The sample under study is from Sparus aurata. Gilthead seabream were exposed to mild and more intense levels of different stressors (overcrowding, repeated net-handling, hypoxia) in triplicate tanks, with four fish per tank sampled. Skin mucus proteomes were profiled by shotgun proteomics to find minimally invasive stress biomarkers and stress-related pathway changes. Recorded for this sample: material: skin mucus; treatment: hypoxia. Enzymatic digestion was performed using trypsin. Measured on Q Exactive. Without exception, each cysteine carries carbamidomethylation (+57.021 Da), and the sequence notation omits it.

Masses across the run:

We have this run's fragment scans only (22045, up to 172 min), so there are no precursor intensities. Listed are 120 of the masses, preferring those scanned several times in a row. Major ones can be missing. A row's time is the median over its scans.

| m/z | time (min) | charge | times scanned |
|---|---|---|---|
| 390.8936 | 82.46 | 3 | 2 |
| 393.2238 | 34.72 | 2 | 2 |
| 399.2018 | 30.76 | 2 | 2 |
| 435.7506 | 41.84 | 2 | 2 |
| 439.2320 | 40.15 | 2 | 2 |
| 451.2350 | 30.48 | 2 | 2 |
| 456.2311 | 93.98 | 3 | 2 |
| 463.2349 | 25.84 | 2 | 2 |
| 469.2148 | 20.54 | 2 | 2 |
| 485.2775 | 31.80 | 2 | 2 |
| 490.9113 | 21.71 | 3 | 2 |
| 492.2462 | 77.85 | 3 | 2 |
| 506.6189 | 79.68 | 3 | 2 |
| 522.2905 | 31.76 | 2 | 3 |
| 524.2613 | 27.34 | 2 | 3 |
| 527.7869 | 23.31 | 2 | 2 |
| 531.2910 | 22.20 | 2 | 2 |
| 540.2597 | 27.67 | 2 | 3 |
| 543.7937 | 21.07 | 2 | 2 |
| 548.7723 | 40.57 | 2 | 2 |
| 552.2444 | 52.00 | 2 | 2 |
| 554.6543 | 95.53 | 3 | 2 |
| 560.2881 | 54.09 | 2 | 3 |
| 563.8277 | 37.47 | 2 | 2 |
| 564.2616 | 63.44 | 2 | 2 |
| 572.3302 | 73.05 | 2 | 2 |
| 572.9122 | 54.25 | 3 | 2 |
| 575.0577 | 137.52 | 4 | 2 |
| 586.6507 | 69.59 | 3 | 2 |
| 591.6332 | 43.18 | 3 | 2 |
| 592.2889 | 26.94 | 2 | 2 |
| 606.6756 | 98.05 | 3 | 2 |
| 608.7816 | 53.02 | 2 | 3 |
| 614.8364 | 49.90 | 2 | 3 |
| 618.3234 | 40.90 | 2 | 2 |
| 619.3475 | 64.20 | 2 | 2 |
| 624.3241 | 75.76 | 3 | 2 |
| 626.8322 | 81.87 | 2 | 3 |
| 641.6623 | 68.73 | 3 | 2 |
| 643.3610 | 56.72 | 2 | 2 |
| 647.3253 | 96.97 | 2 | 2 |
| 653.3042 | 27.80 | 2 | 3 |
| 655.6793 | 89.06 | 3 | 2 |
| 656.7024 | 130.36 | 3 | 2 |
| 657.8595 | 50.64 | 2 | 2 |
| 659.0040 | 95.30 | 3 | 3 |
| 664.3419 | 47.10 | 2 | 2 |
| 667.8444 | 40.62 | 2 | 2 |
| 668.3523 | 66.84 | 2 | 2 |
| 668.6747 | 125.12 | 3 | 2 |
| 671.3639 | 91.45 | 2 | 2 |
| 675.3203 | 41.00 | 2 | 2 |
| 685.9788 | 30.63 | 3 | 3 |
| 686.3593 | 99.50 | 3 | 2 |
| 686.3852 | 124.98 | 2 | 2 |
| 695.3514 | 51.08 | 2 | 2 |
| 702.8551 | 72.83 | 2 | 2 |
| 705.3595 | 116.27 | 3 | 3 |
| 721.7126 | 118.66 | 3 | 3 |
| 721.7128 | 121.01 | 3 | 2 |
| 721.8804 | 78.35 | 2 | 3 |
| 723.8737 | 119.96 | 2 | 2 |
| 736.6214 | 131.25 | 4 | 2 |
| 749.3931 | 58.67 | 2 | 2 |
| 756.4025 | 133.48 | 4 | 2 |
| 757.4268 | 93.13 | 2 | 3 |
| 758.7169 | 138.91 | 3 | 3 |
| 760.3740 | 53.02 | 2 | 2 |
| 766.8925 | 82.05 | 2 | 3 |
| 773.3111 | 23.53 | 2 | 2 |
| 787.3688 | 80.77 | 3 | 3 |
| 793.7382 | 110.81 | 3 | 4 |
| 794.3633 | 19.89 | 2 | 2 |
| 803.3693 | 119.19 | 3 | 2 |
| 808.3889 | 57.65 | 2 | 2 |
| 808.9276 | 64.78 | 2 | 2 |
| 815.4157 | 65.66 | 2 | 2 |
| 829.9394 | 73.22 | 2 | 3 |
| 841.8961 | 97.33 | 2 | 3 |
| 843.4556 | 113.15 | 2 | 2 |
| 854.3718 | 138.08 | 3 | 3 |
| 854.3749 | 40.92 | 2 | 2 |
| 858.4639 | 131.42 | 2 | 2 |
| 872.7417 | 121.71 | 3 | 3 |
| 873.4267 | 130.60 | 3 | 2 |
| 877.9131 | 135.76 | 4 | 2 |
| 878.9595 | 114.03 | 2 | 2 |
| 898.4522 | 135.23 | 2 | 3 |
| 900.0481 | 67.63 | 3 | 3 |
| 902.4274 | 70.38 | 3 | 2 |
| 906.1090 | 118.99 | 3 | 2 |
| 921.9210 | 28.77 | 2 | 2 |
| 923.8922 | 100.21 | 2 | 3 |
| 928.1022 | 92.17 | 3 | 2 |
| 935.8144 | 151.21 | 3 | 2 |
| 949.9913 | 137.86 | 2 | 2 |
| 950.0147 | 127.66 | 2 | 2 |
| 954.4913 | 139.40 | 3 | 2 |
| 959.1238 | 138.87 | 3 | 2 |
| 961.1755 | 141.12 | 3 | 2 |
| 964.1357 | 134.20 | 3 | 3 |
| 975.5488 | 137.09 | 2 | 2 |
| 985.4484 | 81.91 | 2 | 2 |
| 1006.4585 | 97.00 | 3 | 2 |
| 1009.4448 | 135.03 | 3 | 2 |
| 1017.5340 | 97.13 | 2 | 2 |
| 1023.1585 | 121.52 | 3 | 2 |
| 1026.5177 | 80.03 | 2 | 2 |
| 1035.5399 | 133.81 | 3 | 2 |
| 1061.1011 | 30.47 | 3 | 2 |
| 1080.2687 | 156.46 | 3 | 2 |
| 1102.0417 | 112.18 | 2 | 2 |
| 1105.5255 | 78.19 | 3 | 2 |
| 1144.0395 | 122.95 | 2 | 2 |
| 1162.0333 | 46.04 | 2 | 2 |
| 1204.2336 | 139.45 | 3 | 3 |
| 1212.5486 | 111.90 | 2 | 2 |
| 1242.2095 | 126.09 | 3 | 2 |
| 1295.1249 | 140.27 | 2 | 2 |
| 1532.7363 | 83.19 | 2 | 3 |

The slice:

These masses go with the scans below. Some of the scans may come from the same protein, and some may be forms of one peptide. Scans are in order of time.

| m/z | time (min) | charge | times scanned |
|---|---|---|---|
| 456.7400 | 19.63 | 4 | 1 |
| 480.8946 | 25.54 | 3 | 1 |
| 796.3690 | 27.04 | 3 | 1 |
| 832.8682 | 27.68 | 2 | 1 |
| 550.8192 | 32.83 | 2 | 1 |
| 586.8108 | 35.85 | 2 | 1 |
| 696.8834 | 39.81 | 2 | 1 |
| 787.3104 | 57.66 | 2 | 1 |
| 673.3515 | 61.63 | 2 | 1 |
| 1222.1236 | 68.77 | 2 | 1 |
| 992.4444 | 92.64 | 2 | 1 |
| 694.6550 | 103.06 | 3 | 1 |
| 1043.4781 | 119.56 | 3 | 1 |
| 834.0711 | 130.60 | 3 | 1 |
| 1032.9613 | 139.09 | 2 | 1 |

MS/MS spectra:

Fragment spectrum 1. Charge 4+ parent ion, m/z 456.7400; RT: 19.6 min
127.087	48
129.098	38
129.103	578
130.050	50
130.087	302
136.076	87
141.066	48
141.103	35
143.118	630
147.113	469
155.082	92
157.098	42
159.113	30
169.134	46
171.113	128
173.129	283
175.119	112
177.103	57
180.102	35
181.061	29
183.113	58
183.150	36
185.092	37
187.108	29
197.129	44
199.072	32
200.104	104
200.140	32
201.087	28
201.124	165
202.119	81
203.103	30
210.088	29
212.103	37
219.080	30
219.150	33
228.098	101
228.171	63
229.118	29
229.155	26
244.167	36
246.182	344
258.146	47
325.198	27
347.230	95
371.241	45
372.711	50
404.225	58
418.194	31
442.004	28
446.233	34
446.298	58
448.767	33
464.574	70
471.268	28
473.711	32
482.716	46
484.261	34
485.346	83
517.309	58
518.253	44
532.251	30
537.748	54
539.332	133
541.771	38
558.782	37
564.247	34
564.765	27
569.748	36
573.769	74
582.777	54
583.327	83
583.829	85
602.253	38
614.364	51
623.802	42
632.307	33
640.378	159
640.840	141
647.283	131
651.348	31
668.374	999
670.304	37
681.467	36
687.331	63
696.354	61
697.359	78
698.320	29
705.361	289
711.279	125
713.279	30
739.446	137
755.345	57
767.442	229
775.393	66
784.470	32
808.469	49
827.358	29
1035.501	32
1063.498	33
Sequence: AVSREDSNRPGAHVTVK with an M+1 precursor
Confidence in the match: 0.80
Not ruled out: AVSREDSN[Deamidated]RPGAHVTVK (0.05)
The 1 Da shift has two readings: isotope or deamidation.
Source protein: Heterogeneous nuclear ribonucleoprotein A1b (HNRNPA1L2, A0A671X7L2)
Peak annotations under the best match: 147.113: y1, 246.182: y2, 347.230: y3, 446.298: y4, 808.469: y8, 583.327: y11^2, 640.840: y12^2, 705.361: y13^2, 171.113: b2, 258.146: b3, 129.103: y1-H2O, 130.087: y1-NH3, 228.171: y2-H2O, 229.155: y2-NH3, 696.354: y13-H2O^2, 143.118: a2, 583.829: y11^2 isotope

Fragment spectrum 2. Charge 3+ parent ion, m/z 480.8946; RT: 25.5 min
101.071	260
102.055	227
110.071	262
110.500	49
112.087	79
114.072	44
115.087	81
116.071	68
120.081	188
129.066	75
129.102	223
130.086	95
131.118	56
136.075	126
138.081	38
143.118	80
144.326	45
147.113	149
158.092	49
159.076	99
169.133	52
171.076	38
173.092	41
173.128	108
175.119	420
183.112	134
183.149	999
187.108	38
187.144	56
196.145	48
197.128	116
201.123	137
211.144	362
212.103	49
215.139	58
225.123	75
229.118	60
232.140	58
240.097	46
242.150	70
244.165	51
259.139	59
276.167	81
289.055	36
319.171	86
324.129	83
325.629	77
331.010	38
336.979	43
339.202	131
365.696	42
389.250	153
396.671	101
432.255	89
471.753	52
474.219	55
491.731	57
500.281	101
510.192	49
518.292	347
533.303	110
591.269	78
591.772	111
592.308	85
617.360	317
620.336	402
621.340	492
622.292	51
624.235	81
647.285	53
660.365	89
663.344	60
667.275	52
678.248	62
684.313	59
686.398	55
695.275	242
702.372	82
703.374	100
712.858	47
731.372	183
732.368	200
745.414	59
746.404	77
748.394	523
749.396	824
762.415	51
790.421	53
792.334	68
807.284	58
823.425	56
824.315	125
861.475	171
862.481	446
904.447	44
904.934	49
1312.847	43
Sequence: ADHADNAEVELTR
Confidence in the match: 0.99
Source protein: cAMP-dependent protein kinase type II-alpha regulatory subunit (PRKAR2A, A0A671YT49)
Peak annotations: 175.119: y1, 276.167: y2, 389.250: y3, 518.292: y4, 617.360: y5, 746.404: y6, 324.129: b3, 510.192: b5, 624.235: b6, 695.275: b7, 824.315: b8, 158.092: y1-NH3, 259.139: y2-NH3, 500.281: y4-H2O, 678.248: b7-NH3, 807.284: b8-NH3, 159.076: a2, 667.275: a7, 102.055: imm(E), 110.071: imm(H), 112.087: imm(R-NH3)

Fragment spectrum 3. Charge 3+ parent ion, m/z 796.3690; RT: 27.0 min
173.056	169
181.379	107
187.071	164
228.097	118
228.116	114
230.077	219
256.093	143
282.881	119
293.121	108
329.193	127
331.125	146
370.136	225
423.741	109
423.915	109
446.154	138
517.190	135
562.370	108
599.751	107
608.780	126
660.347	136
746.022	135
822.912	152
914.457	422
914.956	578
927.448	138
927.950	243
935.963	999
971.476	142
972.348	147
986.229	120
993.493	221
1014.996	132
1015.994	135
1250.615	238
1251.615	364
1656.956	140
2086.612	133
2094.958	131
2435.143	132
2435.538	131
Sequence: DGGESAPEGEQQTQR[Deamidated]RPAYPGR
Confidence in the match: 0.45
Not ruled out: DGGESAPEGEQQTQRR[Deamidated]PAYPGR (0.35)
Localization is not certain.
Source protein: Y box binding protein 1 (YBX1, A0A671TKV3), if the peptide is right
Peak annotations under the best match: 329.193: y3, 660.347: y6, 822.912: y14^2, 935.963: y16^2, 971.476: y17^2, 1014.996: y18^2, 173.056: b2, 230.077: b3, 446.154: b5, 517.190: b6, 927.448: y16-NH3^2, 331.125: internal GGES, 927.950: y16-NH3^2 isotope

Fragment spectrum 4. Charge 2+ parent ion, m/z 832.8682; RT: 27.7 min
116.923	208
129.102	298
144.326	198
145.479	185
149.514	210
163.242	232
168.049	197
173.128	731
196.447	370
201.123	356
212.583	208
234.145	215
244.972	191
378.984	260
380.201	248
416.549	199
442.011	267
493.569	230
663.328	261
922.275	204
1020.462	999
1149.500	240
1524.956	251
Sequence: TVEGEEPMETDQTAK
Confidence in the match: 0.90
Source protein: Heat shock protein 4a (HSPA4, A0A671TS23)
Peak annotations: 663.328: y6, 1020.462: y9, 1149.500: y10, 201.123: b2, 129.102: y1-H2O, 173.128: a2

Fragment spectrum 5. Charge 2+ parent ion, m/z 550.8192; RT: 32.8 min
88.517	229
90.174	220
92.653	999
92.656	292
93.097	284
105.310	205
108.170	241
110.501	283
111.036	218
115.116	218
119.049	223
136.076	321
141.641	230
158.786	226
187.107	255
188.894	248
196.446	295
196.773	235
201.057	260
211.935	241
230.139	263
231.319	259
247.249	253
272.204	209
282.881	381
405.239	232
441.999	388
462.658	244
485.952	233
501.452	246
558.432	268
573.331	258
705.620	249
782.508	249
Sequence: SVLLDQLGQK
Confidence in the match: 0.60
Source protein: Ubiquitin specific peptidase 40 (usp40, A0A671TQR8), if the peptide is right
Peak annotations: 573.331: y5, 187.107: b2

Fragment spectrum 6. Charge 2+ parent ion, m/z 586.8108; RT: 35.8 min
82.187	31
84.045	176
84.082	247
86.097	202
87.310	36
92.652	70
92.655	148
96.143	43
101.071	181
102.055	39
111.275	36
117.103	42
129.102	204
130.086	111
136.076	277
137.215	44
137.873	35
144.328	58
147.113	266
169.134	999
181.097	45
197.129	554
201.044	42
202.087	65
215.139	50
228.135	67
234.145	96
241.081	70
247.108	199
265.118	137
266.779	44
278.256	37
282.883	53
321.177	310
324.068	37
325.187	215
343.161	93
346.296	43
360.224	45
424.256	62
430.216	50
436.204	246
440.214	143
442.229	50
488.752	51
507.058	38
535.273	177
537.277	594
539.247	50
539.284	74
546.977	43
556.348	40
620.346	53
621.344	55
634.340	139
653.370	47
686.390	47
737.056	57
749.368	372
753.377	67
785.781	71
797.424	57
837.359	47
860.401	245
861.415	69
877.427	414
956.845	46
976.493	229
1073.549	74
Sequence: VPVQDVVDSSK
Confidence in the match: 0.99
Source protein: Filamin B (FLNB, A0A671XU40)
Peak annotations: 147.113: y1, 234.145: y2, 321.177: y3, 436.204: y4, 535.273: y5, 634.340: y6, 749.368: y7, 877.427: y8, 976.493: y9, 488.752: y9^2, 1073.549: y10, 537.277: y10^2, 197.129: b2, 424.256: b4, 539.284: b5, 129.102: y1-H2O, 130.086: y1-NH3, 860.401: y8-NH3, 430.216: y8-H2O^2, 620.346: b6-H2O, 169.134: a2, 228.135: internal VQ, 325.187: internal PVQ, 343.161: internal VQD, 440.214: internal PVQD, 442.229: internal VQDV, 84.045: imm(Q-NH3), 84.082: imm(K-NH3), 101.071: imm(Q)

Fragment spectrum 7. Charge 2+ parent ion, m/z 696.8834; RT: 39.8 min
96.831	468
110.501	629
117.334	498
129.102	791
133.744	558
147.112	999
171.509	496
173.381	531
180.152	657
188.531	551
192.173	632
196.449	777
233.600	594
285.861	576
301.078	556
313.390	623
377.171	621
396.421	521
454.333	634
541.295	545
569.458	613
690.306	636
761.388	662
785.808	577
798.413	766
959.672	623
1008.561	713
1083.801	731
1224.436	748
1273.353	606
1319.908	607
Sequence: no reliable match

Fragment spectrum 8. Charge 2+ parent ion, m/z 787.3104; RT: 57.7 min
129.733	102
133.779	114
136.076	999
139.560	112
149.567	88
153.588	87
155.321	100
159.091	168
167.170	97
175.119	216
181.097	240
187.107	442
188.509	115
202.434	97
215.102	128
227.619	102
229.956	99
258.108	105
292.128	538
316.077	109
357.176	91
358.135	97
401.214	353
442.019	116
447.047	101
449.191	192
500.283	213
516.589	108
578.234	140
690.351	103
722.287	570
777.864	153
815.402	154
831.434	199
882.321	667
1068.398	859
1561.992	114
Sequence: DVYQWCGSECNR
Confidence in the match: 0.99
Source protein: Scinderin like b (scinlb, A0A671XSP4)
Peak annotations: 175.119: y1, 449.191: y3, 578.234: y4, 722.287: y6, 882.321: y7, 1068.398: y8, 215.102: b2, 187.107: a2, 292.128: internal YQ, 136.076: imm(Y), 159.091: imm(W)

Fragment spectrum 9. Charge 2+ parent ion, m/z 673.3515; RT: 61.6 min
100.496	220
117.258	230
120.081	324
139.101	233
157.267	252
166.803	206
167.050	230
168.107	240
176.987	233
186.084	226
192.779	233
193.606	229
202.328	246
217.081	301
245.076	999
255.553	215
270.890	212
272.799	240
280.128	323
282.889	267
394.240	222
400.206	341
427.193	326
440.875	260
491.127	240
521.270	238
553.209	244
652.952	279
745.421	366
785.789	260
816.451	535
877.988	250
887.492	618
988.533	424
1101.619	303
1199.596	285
Sequence: DELTAAVEDVRK
Confidence in the match: 0.99
Source protein: Catenin alpha-1 (ctnna1, A0A671TZE5)
Peak annotations: 745.421: y6, 816.451: y7, 887.492: y8, 988.533: y9, 1101.619: y10, 245.076: b2, 1199.596: b11, 217.081: a2

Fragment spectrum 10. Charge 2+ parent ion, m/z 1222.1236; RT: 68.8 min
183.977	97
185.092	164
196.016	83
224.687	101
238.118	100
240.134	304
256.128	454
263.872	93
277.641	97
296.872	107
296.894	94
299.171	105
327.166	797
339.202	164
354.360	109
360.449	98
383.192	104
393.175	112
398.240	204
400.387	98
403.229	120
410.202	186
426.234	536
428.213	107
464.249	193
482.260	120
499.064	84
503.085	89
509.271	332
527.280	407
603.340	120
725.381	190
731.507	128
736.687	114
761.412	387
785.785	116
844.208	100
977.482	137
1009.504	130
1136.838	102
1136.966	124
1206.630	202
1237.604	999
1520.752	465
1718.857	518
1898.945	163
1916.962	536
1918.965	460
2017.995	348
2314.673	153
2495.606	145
Sequence: SPAAVTPTPTPSVPYTN[Deamidated]GTTVQQK
Confidence in the match: 0.98
Source protein: Eukaryotic translation elongation factor 1 delta b (guanine nucleotide exchange protein) (EEF1D, A0A671VTI6)
Peak annotations: 403.229: y3, 603.340: y5, 761.412: y7, 977.482: y9, 1237.604: y11, 1520.752: y14, 1718.857: y16, 1916.962: y18, 2017.995: y19, 1009.504: y19^2, 185.092: b2, 256.128: b3, 327.166: b4, 426.234: b5, 527.280: b6, 725.381: b8, 1206.630: b13, 1898.945: y18-H2O, 238.118: b3-H2O, 509.271: b6-H2O, 299.171: a4, 398.240: a5, 240.134: internal PAA, 339.202: internal PAAV, 383.192: internal PTPS, 482.260: internal PTPSV

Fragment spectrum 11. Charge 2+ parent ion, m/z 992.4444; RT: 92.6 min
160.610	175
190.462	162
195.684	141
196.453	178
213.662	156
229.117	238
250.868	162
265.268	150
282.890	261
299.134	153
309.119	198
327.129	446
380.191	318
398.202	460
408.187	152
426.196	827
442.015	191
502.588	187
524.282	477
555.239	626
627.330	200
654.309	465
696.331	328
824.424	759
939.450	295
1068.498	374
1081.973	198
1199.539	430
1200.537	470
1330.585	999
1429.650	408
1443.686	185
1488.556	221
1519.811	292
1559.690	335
Sequence: [Gln->pyro-Glu]-QNTVEVMMEDKGDSVYR
Confidence in the match: 0.99
Source protein: Filamin B (FLNB, A0A671XU40)
Peak annotations: 524.282: y4, 696.331: y6, 824.424: y7, 939.450: y8, 1068.498: y9, 1199.539: y10, 1330.585: y11, 1429.650: y12, 327.129: b3, 426.196: b4, 555.239: b5, 654.309: b6, 309.119: b3-H2O, 408.187: b4-H2O, 299.134: a3, 398.202: a4, 229.117: internal VE, 1200.537: y10 isotope

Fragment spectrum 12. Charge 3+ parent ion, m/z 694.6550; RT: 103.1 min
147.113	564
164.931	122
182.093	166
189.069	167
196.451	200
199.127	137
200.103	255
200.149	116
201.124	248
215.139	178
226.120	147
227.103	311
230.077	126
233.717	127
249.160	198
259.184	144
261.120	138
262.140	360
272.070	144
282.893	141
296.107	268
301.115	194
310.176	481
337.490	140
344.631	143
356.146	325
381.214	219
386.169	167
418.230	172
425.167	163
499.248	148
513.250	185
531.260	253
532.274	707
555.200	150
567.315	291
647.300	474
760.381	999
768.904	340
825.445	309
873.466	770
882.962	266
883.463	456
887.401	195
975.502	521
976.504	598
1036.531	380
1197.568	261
Sequence: QAMLSPEECYILDNGVDK
Confidence in the match: 0.99
Source protein: Scinderin like b (scinlb, A0A671XSP4)
Peak annotations: 147.113: y1, 262.140: y2, 418.230: y4, 532.274: y5, 647.300: y6, 760.381: y7, 873.466: y8, 1036.531: y9, 200.103: b2, 531.260: b5, 182.093: b2-H2O, 513.250: b5-H2O, 356.146: internal PEE, 386.169: internal DNGV

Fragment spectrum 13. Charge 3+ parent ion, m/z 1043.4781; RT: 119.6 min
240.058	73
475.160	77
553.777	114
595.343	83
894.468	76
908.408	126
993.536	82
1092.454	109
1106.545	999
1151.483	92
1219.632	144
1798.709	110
Sequence: CEANMVGDKEADVDFDIIPNANDTFTVK
Confidence in the match: 0.60
Source protein: Filamin B (FLNB, A0A671XU40), if the peptide is right
Peak annotations: 595.343: y5, 1106.545: y10, 553.777: y10^2, 1219.632: y11, 475.160: b4

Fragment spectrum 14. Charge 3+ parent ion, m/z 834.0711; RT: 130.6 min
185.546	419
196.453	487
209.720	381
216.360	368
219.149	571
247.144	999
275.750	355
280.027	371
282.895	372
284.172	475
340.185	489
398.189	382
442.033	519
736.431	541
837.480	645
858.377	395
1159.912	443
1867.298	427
Sequence: VFIWTCDDPAGNTWTPELLHK
Confidence in the match: 0.60
Source protein: Protein SEC13 homolog (SEC13, A0A671U550), if the peptide is right
Peak annotations: 284.172: y2, 736.431: y6, 837.480: y7, 247.144: b2, 219.149: a2, 340.185: internal PEL

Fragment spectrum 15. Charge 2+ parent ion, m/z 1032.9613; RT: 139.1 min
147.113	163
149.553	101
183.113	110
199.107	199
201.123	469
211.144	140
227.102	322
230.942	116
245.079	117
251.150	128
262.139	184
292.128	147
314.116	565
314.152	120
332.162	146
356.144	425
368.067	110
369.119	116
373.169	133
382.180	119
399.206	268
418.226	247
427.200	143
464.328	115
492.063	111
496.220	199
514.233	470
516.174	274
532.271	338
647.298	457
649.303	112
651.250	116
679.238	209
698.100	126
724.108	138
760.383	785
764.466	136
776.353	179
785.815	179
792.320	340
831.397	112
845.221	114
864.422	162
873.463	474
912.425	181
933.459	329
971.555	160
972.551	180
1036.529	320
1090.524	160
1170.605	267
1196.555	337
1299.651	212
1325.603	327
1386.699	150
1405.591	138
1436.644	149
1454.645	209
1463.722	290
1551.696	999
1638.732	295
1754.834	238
Compared with scan 12, this peptide measures about 17.04 Da lighter. Recurring here: that scan's y1, y2, y4, y5, y6, y7, y8 and y9. Moved by the same mass: scan 12's b5 to 514.233.
Sequence: [Gln->pyro-Glu]-QAMLSPEECYILDNGVDK
Confidence in the match: 0.99
Source protein: Scinderin like b (scinlb, A0A671XSP4)
Peak annotations: 147.113: y1, 262.139: y2, 418.226: y4, 532.271: y5, 647.298: y6, 760.383: y7, 873.463: y8, 1036.529: y9, 1196.555: y10, 1325.603: y11, 1454.645: y12, 1551.696: y13, 776.353: y13^2, 1638.732: y14, 314.116: b3, 427.200: b4, 514.233: b5, 1436.644: y12-H2O, 496.220: b5-H2O, 399.206: a4, 183.113: internal LS-H2O, 199.107: internal PE-CO, 201.123: internal LS, 227.102: internal PE, 314.152: internal MLS-H2O, 332.162: internal MLS, 356.144: internal PEE, 516.174: internal PEEC, 679.238: internal PEECY, 792.320: internal PEECYI

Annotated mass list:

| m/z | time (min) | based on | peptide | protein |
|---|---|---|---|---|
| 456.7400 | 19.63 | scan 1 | AVSREDSNRPGAHVTVK with an M+1 precursor (uncertain) | HNRNPA1L2 |
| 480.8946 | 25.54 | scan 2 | ADHADNAEVELTR | PRKAR2A |
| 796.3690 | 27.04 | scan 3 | DGGESAPEGEQQTQR[Deamidated]RPAYPGR (only a guess) | YBX1, if the peptide is right |
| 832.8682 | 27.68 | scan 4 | TVEGEEPMETDQTAK | HSPA4 |
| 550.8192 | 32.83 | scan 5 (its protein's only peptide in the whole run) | SVLLDQLGQK (uncertain) | usp40, if the peptide is right (rests on one peptide) |
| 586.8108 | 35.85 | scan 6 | VPVQDVVDSSK | FLNB |
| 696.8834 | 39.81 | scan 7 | not assigned | - |
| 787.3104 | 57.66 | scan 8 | DVYQWCGSECNR | scinlb |
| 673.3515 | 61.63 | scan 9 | DELTAAVEDVRK | ctnna1 |
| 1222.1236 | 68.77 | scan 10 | SPAAVTPTPTPSVPYTN[Deamidated]GTTVQQK | EEF1D |
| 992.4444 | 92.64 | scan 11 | [Gln->pyro-Glu]-QNTVEVMMEDKGDSVYR | FLNB |
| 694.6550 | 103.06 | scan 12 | QAMLSPEECYILDNGVDK | scinlb |
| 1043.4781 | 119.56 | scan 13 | CEANMVGDKEADVDFDIIPNANDTFTVK (uncertain) | FLNB, if the peptide is right |
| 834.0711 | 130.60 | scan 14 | VFIWTCDDPAGNTWTPELLHK (uncertain) | SEC13, if the peptide is right |
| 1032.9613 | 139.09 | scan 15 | [Gln->pyro-Glu]-QAMLSPEECYILDNGVDK | scinlb |

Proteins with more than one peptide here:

- Scans 6 and 11: 2 peptides of Filamin B (FLNB, A0A671XU40). These scans cover residues 397-413 and 1410-1420 of its 2605 residues. Scan 13 may belong here too.
- Scans 8, 12 and 15: 2 peptides of Scinderin like b (scinlb, A0A671XSP4). These scans cover residues 178-189 and 278-295 of its 731 residues.